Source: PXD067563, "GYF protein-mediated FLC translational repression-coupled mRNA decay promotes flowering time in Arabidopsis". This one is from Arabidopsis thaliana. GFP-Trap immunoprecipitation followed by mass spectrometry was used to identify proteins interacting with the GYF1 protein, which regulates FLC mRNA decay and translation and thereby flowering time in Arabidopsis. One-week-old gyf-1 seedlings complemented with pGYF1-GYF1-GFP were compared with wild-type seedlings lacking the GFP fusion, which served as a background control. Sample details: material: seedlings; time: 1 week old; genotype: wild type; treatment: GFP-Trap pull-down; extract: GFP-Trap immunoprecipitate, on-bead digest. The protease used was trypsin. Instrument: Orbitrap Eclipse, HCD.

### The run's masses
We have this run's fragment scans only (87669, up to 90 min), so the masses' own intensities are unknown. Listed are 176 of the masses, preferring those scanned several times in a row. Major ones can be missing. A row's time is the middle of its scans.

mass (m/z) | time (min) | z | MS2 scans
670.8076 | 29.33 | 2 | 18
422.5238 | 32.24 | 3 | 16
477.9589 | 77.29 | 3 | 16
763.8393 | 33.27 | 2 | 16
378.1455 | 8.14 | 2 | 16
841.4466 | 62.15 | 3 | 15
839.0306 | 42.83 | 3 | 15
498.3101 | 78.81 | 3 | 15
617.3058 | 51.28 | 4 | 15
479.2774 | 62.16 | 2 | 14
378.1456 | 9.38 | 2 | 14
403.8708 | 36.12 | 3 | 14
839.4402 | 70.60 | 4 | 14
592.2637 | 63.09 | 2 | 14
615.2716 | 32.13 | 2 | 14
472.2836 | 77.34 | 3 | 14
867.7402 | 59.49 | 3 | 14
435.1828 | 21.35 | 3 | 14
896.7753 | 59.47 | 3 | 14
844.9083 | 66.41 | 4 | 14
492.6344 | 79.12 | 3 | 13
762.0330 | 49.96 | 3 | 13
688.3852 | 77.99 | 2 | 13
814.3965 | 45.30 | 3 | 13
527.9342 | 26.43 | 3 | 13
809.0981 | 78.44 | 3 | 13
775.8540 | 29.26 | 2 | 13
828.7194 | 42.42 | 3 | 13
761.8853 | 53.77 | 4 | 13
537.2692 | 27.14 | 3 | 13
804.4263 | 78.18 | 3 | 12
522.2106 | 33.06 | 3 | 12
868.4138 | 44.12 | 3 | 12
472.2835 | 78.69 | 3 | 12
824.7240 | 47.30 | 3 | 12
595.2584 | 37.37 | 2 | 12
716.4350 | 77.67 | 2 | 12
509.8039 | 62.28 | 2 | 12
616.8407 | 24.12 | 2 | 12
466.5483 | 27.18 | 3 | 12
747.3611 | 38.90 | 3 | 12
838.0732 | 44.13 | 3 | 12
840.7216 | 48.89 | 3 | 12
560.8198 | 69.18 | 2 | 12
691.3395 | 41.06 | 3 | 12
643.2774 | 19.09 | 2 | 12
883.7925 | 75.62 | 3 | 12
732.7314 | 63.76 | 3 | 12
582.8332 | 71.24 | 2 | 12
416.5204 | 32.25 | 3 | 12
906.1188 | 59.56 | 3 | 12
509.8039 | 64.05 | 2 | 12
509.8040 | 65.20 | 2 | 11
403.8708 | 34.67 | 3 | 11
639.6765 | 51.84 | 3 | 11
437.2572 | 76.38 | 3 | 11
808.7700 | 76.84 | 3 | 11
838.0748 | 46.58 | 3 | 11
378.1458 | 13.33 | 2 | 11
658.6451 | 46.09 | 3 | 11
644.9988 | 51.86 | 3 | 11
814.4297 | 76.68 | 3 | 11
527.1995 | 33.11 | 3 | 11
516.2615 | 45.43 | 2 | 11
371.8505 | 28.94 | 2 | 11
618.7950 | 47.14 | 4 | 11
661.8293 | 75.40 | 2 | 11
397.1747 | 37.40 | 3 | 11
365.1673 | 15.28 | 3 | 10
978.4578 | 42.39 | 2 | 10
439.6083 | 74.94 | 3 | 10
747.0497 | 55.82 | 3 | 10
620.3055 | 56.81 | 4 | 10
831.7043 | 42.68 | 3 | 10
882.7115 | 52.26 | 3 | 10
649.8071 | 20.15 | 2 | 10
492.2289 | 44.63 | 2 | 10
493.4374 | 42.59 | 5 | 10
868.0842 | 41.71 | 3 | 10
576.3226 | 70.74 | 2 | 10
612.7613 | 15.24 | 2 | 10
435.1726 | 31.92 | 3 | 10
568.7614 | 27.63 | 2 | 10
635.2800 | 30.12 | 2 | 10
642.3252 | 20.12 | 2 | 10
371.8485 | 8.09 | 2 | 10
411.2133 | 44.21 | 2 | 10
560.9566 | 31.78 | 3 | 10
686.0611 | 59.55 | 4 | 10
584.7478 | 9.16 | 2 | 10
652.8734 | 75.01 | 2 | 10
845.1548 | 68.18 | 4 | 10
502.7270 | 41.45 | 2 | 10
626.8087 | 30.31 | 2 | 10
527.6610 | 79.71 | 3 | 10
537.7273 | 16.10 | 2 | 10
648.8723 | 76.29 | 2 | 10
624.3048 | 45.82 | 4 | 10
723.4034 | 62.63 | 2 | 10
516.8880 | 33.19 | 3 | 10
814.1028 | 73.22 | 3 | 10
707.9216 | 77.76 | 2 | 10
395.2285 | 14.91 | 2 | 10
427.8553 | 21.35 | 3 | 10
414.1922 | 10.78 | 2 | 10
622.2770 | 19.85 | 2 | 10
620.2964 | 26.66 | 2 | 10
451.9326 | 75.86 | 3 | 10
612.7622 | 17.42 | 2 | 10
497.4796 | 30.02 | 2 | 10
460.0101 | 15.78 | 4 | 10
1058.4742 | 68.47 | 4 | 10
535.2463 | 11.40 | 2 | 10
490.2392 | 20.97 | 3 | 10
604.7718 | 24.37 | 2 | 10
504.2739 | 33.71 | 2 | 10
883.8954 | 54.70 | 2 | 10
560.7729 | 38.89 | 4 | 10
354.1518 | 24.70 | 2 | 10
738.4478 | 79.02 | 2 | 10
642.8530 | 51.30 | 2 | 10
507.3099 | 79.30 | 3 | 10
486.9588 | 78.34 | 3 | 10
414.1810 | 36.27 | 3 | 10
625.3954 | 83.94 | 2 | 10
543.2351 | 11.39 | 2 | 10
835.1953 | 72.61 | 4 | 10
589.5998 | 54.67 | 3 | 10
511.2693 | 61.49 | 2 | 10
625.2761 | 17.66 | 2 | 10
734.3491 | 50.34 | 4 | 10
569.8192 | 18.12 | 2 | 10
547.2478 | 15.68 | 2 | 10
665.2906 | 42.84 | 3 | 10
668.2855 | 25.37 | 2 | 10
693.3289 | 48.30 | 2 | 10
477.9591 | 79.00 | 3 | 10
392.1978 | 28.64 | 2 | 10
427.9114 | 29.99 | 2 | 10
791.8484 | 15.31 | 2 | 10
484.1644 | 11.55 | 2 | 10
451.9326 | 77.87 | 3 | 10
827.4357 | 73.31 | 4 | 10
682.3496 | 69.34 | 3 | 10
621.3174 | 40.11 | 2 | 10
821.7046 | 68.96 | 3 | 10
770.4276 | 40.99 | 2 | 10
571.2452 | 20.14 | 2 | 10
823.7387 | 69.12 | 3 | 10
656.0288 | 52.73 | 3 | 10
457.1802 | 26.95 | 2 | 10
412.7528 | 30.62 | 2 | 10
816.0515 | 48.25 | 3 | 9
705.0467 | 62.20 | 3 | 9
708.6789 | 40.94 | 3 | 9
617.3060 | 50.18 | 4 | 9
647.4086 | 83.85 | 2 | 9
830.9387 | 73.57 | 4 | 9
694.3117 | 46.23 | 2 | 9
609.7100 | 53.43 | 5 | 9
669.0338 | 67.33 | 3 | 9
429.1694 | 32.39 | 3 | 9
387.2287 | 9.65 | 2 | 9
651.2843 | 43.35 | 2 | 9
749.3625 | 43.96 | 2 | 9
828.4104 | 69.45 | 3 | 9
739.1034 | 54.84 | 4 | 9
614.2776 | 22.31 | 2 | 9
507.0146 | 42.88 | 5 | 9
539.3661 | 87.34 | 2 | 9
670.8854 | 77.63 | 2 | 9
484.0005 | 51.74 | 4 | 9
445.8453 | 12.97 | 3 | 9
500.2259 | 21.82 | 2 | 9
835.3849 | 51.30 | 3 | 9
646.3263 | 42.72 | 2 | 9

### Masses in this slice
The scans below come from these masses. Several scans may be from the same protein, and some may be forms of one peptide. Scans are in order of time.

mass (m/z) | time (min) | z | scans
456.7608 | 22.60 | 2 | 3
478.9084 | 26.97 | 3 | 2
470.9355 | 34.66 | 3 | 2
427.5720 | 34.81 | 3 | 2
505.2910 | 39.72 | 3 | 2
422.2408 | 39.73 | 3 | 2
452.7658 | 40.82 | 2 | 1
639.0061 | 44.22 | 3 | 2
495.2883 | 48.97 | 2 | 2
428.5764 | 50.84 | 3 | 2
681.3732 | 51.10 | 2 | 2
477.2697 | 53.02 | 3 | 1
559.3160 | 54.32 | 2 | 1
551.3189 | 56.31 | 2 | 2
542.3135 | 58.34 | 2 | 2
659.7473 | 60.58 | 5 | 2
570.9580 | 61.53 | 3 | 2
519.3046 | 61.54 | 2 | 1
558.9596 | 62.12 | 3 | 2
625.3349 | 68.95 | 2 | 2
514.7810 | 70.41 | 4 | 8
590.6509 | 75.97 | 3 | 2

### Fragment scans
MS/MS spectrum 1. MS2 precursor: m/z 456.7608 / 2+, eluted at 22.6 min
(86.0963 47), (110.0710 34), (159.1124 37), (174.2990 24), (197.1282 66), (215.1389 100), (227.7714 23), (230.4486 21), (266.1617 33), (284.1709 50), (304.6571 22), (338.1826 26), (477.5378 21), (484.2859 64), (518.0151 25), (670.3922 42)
Explained peaks: 86.0963 [imm(L/I)], 110.0710 [imm(H)], 215.1389 [a2], 266.1617 [y2-H2O], 284.1709 [y2], 338.1826 [int(SIH)], 484.2859 [y4], 670.3922 [y6]
Match: ELSVSIHK
Certainty: 0.90
Other contenders: nothing close

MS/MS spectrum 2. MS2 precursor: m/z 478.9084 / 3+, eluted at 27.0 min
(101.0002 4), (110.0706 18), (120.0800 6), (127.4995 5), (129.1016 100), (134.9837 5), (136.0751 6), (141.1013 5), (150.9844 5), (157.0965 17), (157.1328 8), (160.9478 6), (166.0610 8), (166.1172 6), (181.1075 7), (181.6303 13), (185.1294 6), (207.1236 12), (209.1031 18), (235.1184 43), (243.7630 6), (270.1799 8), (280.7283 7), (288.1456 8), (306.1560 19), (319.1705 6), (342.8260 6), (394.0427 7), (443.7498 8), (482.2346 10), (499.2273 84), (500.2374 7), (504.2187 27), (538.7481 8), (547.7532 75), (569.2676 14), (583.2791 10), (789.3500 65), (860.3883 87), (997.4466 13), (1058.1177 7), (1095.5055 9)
Explained peaks: 110.0706 [imm(H)], 129.1016 [a2], 136.0751 [imm(Y)], 157.0965 [b2], 157.1328 [int(IA-CO)], 181.1075 [int(HA-CO)], 185.1294 [int(IA)], 207.1236 [int(PH-CO)], 209.1031 [int(HA)], 235.1184 [int(PH)], 270.1799 [b3], 306.1560 [int(APH)], 319.1705 [y3], 482.2346 [y4], 499.2273 [y9++], 538.7481 [y10-H2O++], 547.7532 [y10++], 569.2676 [y5], 789.3500 [y7], 860.3883 [y8], 997.4466 [y9]
Match: GVIAPHAGYSYSGR
Certainty: 0.99
Other contenders: nothing close

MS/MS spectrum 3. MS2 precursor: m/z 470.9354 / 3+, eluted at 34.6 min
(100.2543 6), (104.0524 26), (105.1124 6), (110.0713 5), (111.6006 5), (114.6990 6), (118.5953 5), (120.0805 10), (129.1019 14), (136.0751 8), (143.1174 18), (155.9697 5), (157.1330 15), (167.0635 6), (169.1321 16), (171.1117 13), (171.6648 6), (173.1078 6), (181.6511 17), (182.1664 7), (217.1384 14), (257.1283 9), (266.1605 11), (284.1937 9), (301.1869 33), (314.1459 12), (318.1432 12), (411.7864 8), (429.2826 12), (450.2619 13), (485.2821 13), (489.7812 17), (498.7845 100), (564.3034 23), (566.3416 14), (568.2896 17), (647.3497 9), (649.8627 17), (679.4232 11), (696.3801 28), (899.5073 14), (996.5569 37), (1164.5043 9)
Explained peaks: 104.0524 [imm(M)], 110.0713 [imm(H)], 129.1019 [y1-H2O], 136.0751 [imm(Y)], 143.1174 [a2], 171.1117 [b2], 266.1605 [int(HK)], 284.1937 [b3], 301.1869 [y3], 318.1432 [int(PGY)], 429.2826 [y4], 450.2619 [y8++], 498.7845 [y9++], 564.3034 [y10++], 566.3416 [y5], 568.2896 [int(PGYIH)], 679.4232 [y6], 696.3801 [int(PGYIHK)], 899.5073 [y8], 996.5569 [y9]
Match: IGIMPGYIHKPGK
Certainty: 0.99
Other contenders: nothing close

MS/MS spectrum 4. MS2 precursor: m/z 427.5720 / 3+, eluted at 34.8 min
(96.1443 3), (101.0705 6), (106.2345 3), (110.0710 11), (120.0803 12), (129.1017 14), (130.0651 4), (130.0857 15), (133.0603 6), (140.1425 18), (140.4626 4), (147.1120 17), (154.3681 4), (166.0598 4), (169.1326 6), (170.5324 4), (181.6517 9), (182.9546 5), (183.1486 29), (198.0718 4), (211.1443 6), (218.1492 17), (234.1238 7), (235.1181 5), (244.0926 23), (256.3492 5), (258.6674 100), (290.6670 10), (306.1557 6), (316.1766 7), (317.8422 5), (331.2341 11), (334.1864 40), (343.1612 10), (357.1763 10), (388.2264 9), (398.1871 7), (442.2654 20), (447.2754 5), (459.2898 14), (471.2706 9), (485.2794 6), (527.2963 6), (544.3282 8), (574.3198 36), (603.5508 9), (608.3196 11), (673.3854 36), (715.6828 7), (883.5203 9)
Explained peaks: 101.0705 [imm(Q)], 110.0710 [imm(H)], 129.1017 [y1-H2O], 130.0857 [y1-NH3], 147.1120 [y1], 218.1492 [y2], 331.2341 [y3], 334.1864 [b3-CH4SO], 343.1612 [int(VDQ)], 357.1763 [int(DQL)], 398.1871 [b3], 442.2654 [y8++], 459.2898 [y4], 574.3198 [y5], 608.3196 [b5], 673.3854 [y6], 883.5203 [y8]
Match: M[Oxidation]IHPIVDQLAK
Certainty: 0.98
Other contenders: nothing close

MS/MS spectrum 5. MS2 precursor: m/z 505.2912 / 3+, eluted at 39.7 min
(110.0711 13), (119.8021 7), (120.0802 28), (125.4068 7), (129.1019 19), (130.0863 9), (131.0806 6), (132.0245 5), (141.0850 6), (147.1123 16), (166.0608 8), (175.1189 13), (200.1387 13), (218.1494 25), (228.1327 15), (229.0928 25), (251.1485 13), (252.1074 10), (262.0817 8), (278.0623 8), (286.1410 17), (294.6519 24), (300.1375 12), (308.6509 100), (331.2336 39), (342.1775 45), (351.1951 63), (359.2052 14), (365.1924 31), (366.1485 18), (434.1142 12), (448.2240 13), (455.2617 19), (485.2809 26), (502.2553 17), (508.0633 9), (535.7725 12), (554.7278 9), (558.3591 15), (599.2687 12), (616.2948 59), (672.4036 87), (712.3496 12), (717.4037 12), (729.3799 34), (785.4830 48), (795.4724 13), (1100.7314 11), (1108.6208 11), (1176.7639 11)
Explained peaks: 110.0711 [imm(H)], 129.1019 [y1-H2O], 130.0863 [y1-NH3], 147.1123 [y1], 200.1387 [y2-H2O], 218.1494 [y2], 228.1327 [int(NL)], 229.0928 [int(NN)], 251.1485 [b2], 252.1074 [int(HN)], 300.1375 [b5-NH3++], 308.6509 [b5++], 331.2336 [y3], 342.1775 [int(NNL)], 365.1924 [b6++], 366.1485 [int(HNN)], 455.2617 [int(NNLL)], 502.2553 [b4], 535.7725 [b9++], 558.3591 [y5], 599.2687 [b5-NH3], 616.2948 [b5], 672.4036 [y6], 712.3496 [b6-NH3], 729.3799 [b6], 785.4830 [y7]
Match: IHHNNLLNNILAK
Certainty: 0.99
Other contenders: nothing close

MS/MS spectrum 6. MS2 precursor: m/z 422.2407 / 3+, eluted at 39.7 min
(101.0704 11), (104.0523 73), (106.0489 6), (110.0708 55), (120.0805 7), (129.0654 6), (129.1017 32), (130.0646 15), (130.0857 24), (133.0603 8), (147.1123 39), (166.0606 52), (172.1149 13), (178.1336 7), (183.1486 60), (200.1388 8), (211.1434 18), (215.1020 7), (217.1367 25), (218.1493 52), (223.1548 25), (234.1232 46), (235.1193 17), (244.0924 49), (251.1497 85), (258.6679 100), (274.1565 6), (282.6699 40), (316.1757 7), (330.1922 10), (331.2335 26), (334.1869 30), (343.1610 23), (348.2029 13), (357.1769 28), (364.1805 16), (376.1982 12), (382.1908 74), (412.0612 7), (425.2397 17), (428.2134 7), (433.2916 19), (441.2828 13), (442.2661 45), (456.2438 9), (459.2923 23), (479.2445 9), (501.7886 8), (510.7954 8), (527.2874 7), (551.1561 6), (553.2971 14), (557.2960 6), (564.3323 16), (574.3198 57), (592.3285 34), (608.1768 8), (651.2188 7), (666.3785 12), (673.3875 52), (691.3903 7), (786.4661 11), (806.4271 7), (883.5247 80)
Compared with scan 4, this peptide measures about 15.99 Da lighter. Shared peaks include that scan's y1, y2, y3, y4, y5, y6, y8 and y8++. Moved by the same mass: that scan's b3 to 382.1908, b5 to 592.3285.
Explained peaks: 101.0704 [imm(Q)], 104.0523 [imm(M)], 110.0708 [imm(H)], 129.1017 [y1-H2O], 130.0857 [y1-NH3], 147.1123 [y1], 183.1486 [int(PI-CO)], 200.1388 [y2-H2O], 211.1434 [int(PI)], 215.1020 [int(VD)], 217.1367 [a2], 218.1493 [y2], 223.1548 [int(IH-CO)], 235.1193 [int(HP)], 244.0924 [int(DQ)], 251.1497 [int(IH)], 331.2335 [y3], 343.1610 [int(VDQ)], 348.2029 [int(IHP)], 357.1769 [int(DQL)], 364.1805 [b3-H2O], 382.1908 [b3], 425.2397 [int(PIVD)], 428.2134 [int(DQLA)], 441.2828 [y4-H2O], 442.2661 [y8++], 456.2438 [int(IVDQ)], 459.2923 [y4], 479.2445 [b4], 501.7886 [y9-H2O++], 510.7954 [y9++], 553.2971 [int(PIVDQ)], 557.2960 [y5-NH3], 564.3323 [a5], 574.3198 [y5], 592.3285 [b5], 666.3785 [int(PIVDQL)], 673.3875 [y6], 691.3903 [b6], 786.4661 [y7], 806.4271 [b7], 883.5247 [y8]
Match: MIHPIVDQLAK
Certainty: 0.99
Other contenders: nothing close

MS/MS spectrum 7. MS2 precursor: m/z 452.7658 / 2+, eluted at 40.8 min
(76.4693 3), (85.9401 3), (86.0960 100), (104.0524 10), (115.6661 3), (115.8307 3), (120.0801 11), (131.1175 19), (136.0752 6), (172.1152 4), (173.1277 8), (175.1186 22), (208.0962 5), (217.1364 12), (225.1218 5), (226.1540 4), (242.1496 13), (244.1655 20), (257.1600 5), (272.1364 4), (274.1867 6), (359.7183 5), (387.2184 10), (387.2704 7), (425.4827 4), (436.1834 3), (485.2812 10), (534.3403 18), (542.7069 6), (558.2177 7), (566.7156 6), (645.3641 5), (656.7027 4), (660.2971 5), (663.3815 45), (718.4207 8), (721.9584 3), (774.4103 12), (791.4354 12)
Explained peaks: 86.0960 [imm(L/I)], 120.0801 [imm(F)], 175.1186 [y1], 225.1218 [b2-NH3], 242.1496 [b2], 257.1600 [y2-NH3], 274.1867 [y2], 387.2184 [y6-H2O++], 387.2704 [y3], 534.3403 [y4], 645.3641 [y5-H2O], 663.3815 [y5], 774.4103 [y6-NH3], 791.4354 [y6]
Match: LQEFLVR
Certainty: 0.99
Other contenders: nothing close

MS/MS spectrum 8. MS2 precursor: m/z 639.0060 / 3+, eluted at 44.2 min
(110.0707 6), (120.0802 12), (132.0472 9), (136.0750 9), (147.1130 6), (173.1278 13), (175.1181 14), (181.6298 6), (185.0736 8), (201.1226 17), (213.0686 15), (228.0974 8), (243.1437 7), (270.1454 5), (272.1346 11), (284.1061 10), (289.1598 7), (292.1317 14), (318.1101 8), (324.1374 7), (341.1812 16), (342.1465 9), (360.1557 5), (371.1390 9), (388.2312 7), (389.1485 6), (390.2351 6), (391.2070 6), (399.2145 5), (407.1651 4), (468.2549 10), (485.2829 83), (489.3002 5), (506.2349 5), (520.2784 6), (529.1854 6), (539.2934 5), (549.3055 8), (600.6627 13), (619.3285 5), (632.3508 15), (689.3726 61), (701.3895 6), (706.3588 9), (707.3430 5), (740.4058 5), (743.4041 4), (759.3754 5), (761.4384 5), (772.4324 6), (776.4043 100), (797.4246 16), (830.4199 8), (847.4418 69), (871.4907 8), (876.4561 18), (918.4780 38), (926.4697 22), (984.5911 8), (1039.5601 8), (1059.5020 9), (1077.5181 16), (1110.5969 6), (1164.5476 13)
Explained peaks: 110.0707 [imm(H)], 147.1130 [y1], 390.2351 [y4], 399.2145 [y8++], 407.1651 [b4], 489.3002 [y5], 506.2349 [b5], 520.2784 [y10++], 549.3055 [y16+++], 600.6627 [y18+++], 619.3285 [b6], 706.3588 [b7], 740.4058 [y7], 797.4246 [y8], 876.4561 [b9], 926.4697 [y9], 1039.5601 [y10], 1110.5969 [y11]
Match: DPGHVLSVAIEGNHVGSVK
Certainty: 0.90
Other contenders: nothing close

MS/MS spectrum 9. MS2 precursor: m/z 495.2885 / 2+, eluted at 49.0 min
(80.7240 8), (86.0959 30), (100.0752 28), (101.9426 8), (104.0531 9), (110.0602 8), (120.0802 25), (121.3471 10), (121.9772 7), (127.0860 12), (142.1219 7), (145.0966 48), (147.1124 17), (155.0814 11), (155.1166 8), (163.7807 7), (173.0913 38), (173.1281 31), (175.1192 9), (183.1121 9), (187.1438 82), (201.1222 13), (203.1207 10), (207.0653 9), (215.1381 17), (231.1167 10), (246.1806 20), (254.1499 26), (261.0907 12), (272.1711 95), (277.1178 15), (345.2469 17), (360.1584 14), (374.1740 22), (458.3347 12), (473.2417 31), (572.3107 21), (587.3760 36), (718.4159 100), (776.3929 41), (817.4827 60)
Explained peaks: 86.0959 [imm(L/I)], 104.0531 [imm(M)], 145.0966 [a2], 147.1124 [y1], 155.0814 [b2-H2O], 173.0913 [b2], 173.1281 [int(TV-CO)], 183.1121 [int(TV-H2O)], 201.1222 [int(TV)], 203.1207 [int(VM-CO)], 231.1167 [int(VM)], 246.1806 [y2], 254.1499 [b3-H2O], 261.0907 [int(ME)], 345.2469 [y3], 360.1584 [int(VME)], 374.1740 [int(MEL)], 458.3347 [y4], 473.2417 [int(VMEL)], 587.3760 [y5], 718.4159 [y6], 817.4827 [y7]
Match: ATVMELVVK
Certainty: 0.99
Other contenders: nothing close

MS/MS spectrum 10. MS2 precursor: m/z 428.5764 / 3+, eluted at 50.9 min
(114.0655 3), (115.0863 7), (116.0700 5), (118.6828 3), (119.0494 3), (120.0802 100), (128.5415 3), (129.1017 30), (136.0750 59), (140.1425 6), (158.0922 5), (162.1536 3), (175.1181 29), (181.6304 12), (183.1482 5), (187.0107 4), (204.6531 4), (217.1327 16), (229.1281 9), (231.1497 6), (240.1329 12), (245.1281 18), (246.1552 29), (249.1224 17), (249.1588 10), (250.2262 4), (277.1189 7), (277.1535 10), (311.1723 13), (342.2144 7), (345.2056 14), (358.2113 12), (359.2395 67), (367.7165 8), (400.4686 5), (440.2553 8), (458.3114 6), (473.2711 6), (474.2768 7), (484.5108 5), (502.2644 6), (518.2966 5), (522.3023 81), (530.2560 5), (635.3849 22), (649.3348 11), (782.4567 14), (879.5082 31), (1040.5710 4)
Explained peaks: 120.0802 [imm(F)], 136.0750 [imm(Y)], 158.0922 [y1-NH3], 175.1181 [y1], 217.1327 [int(PF-CO)], 229.1281 [y2-NH3], 245.1281 [int(PF)], 246.1552 [y2], 249.1224 [a2], 249.1588 [int(LY-CO)], 277.1189 [b2], 277.1535 [int(LY)], 342.2144 [y3-NH3], 358.2113 [int(PFL)], 359.2395 [y3], 440.2553 [y7++], 502.2644 [b4], 522.3023 [y4], 635.3849 [y5], 649.3348 [b5], 782.4567 [y6], 879.5082 [y7]
Match: FEKPFLYLAR
Certainty: 0.99
Other contenders: nothing close

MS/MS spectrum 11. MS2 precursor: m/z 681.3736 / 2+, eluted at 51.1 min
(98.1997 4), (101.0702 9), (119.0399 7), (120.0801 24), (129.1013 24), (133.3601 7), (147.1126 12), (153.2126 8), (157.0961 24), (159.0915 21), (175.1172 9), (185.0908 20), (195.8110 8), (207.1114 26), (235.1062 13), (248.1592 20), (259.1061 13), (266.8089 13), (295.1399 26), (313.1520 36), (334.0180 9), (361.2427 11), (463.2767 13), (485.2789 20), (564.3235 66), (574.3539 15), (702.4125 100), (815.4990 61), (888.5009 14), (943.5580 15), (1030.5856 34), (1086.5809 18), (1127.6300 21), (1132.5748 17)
Explained peaks: 101.0702 [imm(Q)], 120.0801 [imm(F)], 129.1013 [y1-H2O], 147.1126 [y1], 157.0961 [int(SP-CO)], 185.0908 [int(SP)], 207.1114 [a2], 235.1062 [b2], 248.1592 [y2], 295.1399 [int(PSQ-H2O)], 313.1520 [int(PSQ)], 361.2427 [y3], 463.2767 [y9-H2O++], 564.3235 [y11++], 574.3539 [y5], 702.4125 [y7], 815.4990 [y8], 943.5580 [y9], 1030.5856 [y10], 1127.6300 [y11]
Match: FSPSQIGANVLTK
Certainty: 0.99
Other contenders: nothing close

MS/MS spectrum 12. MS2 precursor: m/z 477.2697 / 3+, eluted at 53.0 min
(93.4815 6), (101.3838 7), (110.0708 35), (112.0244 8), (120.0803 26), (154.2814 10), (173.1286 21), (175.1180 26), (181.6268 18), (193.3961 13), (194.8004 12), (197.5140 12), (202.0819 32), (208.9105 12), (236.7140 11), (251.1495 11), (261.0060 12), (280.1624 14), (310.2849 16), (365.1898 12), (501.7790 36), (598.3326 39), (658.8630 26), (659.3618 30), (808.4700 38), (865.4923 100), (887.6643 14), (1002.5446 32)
Explained peaks: 110.0708 [imm(H)], 120.0803 [imm(F)], 173.1286 [a2], 175.1180 [y1], 202.0819 [int(SN)], 251.1495 [int(IH)], 365.1898 [int(NIH)], 501.7790 [y8++], 598.3326 [y4], 658.8630 [y11++], 659.3618 [y11++ iso1], 808.4700 [y6], 865.4923 [y7], 1002.5446 [y8]
Match: LSNIHGPIFYLR
Certainty: 0.99
Other contenders: nothing close

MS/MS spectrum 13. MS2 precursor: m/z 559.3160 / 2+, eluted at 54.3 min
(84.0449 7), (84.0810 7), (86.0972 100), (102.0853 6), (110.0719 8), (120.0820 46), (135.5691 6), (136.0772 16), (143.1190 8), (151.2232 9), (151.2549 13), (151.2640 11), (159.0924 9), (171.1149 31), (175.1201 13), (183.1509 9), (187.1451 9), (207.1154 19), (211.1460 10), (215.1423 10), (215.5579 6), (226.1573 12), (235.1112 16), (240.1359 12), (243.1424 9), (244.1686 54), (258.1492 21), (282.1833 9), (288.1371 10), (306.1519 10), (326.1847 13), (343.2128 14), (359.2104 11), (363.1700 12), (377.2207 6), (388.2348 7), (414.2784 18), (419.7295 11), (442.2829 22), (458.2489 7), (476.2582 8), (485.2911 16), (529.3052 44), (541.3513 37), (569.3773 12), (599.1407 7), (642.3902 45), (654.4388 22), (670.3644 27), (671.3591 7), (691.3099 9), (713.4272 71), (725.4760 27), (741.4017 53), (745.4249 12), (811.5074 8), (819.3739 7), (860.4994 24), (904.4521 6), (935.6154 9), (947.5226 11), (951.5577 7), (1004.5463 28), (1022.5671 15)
Explained peaks: 84.0810 [imm(K-NH3)], 86.0972 [imm(L/I)], 120.0820 [imm(F)], 143.1190 [a2], 171.1149 [b2], 183.1509 [int(LP-CO)], 207.1154 [int(SF-CO)], 211.1460 [int(LP)], 226.1573 [y2-H2O], 235.1112 [int(SF)], 240.1359 [b3-H2O], 244.1686 [y2], 258.1492 [b3], 363.1700 [int(GSFA)], 414.2784 [y4], 458.2489 [b5-H2O], 476.2582 [b5], 529.3052 [y5], 642.3902 [y6], 713.4272 [y7], 860.4994 [y8], 947.5226 [y9], 1004.5463 [y10]
Match: LGSFALN[Deamidated]GLPK
Certainty: 0.99
Other contenders: nothing close

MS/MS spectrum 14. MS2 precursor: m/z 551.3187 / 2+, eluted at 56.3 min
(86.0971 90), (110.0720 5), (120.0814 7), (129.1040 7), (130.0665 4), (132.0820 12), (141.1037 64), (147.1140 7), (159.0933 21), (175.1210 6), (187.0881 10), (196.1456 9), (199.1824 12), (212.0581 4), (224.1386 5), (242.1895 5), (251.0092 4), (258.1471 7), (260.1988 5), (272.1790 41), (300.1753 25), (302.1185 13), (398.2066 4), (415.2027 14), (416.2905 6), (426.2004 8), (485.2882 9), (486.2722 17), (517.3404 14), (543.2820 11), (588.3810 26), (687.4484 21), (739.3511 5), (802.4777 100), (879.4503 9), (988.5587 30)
Explained peaks: 86.0971 [imm(L/I)], 129.1040 [y1-H2O], 147.1140 [y1], 159.0933 [imm(W)], 242.1895 [y2-H2O], 258.1471 [int(TGV)], 260.1988 [y2], 272.1790 [a2], 300.1753 [b2], 302.1185 [int(WD)], 415.2027 [b3], 416.2905 [y4], 486.2722 [y9-NH3++], 517.3404 [y5], 588.3810 [y6], 687.4484 [y7], 802.4777 [y8], 988.5587 [y9]
Match: IWDVATGVLK
Certainty: 0.99
Other contenders: nothing close

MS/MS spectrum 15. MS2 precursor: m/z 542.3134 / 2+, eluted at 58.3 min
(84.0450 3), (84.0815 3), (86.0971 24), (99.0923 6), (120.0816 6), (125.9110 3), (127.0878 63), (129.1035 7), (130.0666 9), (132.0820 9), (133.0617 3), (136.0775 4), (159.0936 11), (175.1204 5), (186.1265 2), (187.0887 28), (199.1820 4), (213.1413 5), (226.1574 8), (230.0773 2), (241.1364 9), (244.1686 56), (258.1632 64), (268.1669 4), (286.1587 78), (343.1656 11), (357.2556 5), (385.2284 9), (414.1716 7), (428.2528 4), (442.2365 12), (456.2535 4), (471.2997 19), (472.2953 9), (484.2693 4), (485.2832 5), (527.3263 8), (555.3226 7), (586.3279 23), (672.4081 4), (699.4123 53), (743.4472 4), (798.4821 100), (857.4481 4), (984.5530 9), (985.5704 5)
Explained peaks: 84.0815 [imm(K-NH3)], 86.0971 [imm(L/I)], 129.1035 [y1-H2O], 159.0936 [imm(W)], 226.1574 [y2-H2O], 244.1686 [y2], 258.1632 [a2], 268.1669 [int(GLP)], 286.1587 [b2], 343.1656 [int(LDGG)], 357.2556 [y3], 385.2284 [b3], 471.2997 [y5], 484.2693 [y9-NH3++], 586.3279 [y6], 699.4123 [y7], 798.4821 [y8]
Match: VWVLDGGLPK
Certainty: 0.99
Other contenders: nothing close

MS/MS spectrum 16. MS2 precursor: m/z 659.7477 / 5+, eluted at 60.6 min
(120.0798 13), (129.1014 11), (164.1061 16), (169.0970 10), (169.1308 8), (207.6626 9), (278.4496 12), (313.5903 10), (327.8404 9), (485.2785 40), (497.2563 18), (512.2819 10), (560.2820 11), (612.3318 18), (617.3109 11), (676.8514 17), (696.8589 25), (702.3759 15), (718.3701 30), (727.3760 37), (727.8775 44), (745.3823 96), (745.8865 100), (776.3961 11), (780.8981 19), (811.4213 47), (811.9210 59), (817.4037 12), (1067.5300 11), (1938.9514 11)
Explained peaks: 120.0798 [imm(F)], 129.1014 [y1-H2O], 169.0970 [int(PA)], 485.2785 [b5], 497.2563 [y13+++], 560.2820 [int(PPEVH)], 612.3318 [b11++], 676.8514 [b12++], 696.8589 [y12++], 702.3759 [y6], 718.3701 [b13-H2O++], 727.3760 [b7], 745.3823 [y13++], 745.8865 [y13++ iso1], 780.8981 [y14++], 811.4213 [b15++], 811.9210 [b15++ iso1], 817.4037 [y7], 1067.5300 [y9]
Match: KLAGDQNLHFVETPALAPPEVHIDIADQQK
Certainty: 0.90
Other contenders: nothing close

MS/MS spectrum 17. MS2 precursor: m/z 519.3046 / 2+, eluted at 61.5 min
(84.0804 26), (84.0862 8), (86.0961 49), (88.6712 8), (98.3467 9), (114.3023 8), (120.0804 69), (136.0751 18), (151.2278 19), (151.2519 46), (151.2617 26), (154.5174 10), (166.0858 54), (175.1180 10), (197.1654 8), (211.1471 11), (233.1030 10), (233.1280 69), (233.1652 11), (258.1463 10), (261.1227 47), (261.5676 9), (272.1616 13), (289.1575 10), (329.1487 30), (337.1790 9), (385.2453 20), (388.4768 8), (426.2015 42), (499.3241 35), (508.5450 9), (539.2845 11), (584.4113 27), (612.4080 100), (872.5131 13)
Explained peaks: 84.0804 [imm(K-NH3)], 86.0961 [imm(L/I)], 120.0804 [imm(F)], 136.0751 [imm(Y)], 166.0858 [y1], 233.1280 [int(PY-CO)], 261.1227 [int(PY)], 272.1616 [int(VTA)], 329.1487 [y2], 385.2453 [int(TAVI)], 426.2015 [y3], 499.3241 [b5], 539.2845 [y4], 584.4113 [a6], 612.4080 [b6]
Match: KVTAVIPYF
Certainty: 0.98
Other contenders: nothing close

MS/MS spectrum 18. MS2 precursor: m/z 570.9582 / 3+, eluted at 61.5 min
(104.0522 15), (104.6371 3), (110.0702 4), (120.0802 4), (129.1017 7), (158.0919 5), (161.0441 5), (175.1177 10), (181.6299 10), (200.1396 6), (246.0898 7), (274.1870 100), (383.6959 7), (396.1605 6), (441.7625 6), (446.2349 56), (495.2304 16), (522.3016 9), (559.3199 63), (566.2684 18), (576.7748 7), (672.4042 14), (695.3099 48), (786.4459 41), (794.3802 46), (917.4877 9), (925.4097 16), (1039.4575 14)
Explained peaks: 104.0522 [imm(M)], 110.0702 [imm(H)], 158.0919 [y1-NH3], 175.1177 [y1], 246.0898 [int(MN)], 274.1870 [y2], 396.1605 [b4], 446.2349 [y4], 495.2304 [b5], 559.3199 [y5], 566.2684 [b6], 576.7748 [b11++], 672.4042 [y6], 695.3099 [b7], 786.4459 [y7], 794.3802 [b8], 917.4877 [y8], 925.4097 [b9], 1039.4575 [b10]
Match: SGHNVAEVMNLIGDVR
Certainty: 0.99
Other contenders: nothing close

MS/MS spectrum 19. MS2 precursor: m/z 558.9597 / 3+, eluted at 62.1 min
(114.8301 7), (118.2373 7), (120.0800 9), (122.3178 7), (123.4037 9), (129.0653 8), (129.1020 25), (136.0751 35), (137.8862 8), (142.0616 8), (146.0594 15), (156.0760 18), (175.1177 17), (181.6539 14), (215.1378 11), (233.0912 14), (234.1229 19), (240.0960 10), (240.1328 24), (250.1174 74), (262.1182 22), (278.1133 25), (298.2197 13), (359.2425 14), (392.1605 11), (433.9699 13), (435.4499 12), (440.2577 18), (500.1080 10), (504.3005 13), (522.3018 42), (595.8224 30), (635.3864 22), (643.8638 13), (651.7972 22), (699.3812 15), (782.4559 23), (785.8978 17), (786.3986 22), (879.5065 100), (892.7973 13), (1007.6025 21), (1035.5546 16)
Against scan 10, the neutral mass is about 391.15 Da heavier. Shared peaks include that scan's y1, y3, y4, y5, y6, y7 and y7++.
Explained peaks: 120.0800 [imm(F)], 136.0751 [imm(Y)], 175.1177 [y1], 234.1229 [int(NF-CO)], 250.1174 [a2], 262.1182 [int(NF)], 278.1133 [b2], 359.2425 [y3], 392.1605 [b3], 440.2577 [y7++], 504.3005 [y8++], 522.3018 [y4], 635.3864 [y5], 699.3812 [y11++], 782.4559 [y6], 879.5065 [y7], 1007.6025 [y8]
Match: NYNFEKPFLYLAR
Certainty: 0.99
Other contenders: nothing close

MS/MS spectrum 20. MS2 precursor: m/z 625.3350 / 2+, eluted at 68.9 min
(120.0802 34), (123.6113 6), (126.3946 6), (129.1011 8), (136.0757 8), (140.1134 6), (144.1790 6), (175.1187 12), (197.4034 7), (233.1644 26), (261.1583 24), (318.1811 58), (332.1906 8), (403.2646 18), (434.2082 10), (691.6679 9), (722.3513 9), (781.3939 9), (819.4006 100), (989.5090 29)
Explained peaks: 120.0802 [imm(F)], 175.1187 [y1], 233.1644 [a2], 261.1583 [b2], 318.1811 [b3], 722.3513 [y6], 819.4006 [y7], 989.5090 [y9]
Match: LFGLPSELMSR
Certainty: 0.99
Other contenders: nothing close

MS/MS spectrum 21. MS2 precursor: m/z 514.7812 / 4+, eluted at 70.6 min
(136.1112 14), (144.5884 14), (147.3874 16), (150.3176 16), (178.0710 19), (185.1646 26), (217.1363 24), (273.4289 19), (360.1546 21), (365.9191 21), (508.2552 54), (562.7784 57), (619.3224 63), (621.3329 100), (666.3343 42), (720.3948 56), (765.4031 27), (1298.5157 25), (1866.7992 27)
Explained peaks: 508.2552 [b5], 562.7784 [y10++], 619.3224 [y11++], 621.3329 [b6], 666.3343 [y6], 720.3948 [b7], 765.4031 [y7]
Match: AHELGLVVLMDIVHSHASK
Certainty: 0.90
Other contenders: nothing close

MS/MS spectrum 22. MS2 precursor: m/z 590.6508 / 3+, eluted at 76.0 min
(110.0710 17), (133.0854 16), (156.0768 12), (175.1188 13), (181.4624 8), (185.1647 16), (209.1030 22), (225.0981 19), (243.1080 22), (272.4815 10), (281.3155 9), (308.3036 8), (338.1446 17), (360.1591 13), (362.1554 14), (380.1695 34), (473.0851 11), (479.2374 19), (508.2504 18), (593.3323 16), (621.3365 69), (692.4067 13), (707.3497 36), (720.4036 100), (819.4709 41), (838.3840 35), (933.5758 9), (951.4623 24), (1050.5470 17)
Compared with scan 21, the neutral mass is about 286.17 Da lighter. Shared peaks include that scan's b5, b6 and b7. Shifted by that mass: scan 21's y6 to 380.1695 (y3 here), y7 to 479.2374 (y4 here).
Explained peaks: 110.0710 [imm(H)], 156.0768 [y1], 209.1030 [b2], 225.0981 [y2-H2O], 243.1080 [y2], 338.1446 [b3], 360.1591 [int(LMD)], 362.1554 [y3-H2O], 380.1695 [y3], 479.2374 [y4], 508.2504 [b5], 621.3365 [b6], 692.4067 [a7], 707.3497 [y6], 720.4036 [b7], 819.4709 [b8], 838.3840 [y7], 951.4623 [y8], 1050.5470 [y9]
Match: AHELGLVVLMDIVHSH
Certainty: 0.99
Other contenders: nothing close

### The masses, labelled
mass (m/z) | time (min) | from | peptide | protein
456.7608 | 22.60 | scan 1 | ELSVSIHK | PMDH1
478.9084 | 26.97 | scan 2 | GVIAPHAGYSYSGR | AmmeMemoRadiSam system protein B (Q9SIR5)
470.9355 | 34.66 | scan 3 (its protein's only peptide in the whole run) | IGIMPGYIHKPGK | At5g08300 (or a close relative) (rests on one peptide)
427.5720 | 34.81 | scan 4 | M[Oxidation]IHPIVDQLAK | At3g15360
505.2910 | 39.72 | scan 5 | IHHNNLLNNILAK | At3g05190 (or a close relative)
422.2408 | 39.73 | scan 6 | MIHPIVDQLAK | At3g15360
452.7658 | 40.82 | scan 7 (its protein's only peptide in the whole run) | LQEFLVR | TRAPPC8 (rests on one peptide)
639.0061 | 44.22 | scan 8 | DPGHVLSVAIEGNHVGSVK | FAP1
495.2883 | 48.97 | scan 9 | ATVMELVVK | At3g05190 (or a close relative)
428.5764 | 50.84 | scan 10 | FEKPFLYLAR | RAN1 (or a close relative)
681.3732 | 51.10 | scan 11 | FSPSQIGANVLTK | HSP70-9
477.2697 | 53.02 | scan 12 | LSNIHGPIFYLR | CYP81F4
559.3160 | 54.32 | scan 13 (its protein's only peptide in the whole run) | LGSFALN[Deamidated]GLPK | SSU3 (rests on one peptide)
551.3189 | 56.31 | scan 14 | IWDVATGVLK | PRL1 (or a close relative)
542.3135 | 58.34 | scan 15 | VWVLDGGLPK | STR2
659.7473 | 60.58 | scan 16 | KLAGDQNLHFVETPALAPPEVHIDIADQQK | RAN1
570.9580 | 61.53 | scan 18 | SGHNVAEVMNLIGDVR | PRS1
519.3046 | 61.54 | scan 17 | KVTAVIPYF | PRS1 (or a close relative)
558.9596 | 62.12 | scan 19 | NYNFEKPFLYLAR | RAN1 (or a close relative)
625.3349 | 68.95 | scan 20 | LFGLPSELMSR | At3g05190
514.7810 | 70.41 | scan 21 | AHELGLVVLMDIVHSHASK | SBE2.2 (or a close relative)
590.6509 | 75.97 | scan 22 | AHELGLVVLMDIVHSH | SBE2.2 (or a close relative)

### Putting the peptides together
- Scans 5, 9 and 20: 3 peptides of Branched-chain-amino-acid aminotransferase-like protein 1 (At3g05190, Q8W0Z7). These scans cover residues 90-100, 410-422 and 473-481 of its 555 residues. 2 of the peptides could also come from a close relative.
- Scans 10, 16 and 19: 3 peptides of GTP-binding nuclear protein Ran-1 (RAN1, P41916). These scans cover residues 157-199 of its 221 residues. 2 of the peptides could also come from a close relative.
- Scans 17 and 18: 2 peptides of Ribose-phosphate pyrophosphokinase 1, chloroplastic (PRS1, Q42581). These scans cover residues 173-181 and 287-302 of its 403 residues. 1 of the peptides could also come from a close relative.
- Scans 21 and 22: 2 peptides of 1,4-alpha-glucan-branching enzyme 2-2, chloroplastic/amyloplastic (SBE2.2, Q9LZS3). These scans cover residues 370-388 of its 805 residues. Each could also come from a close relative.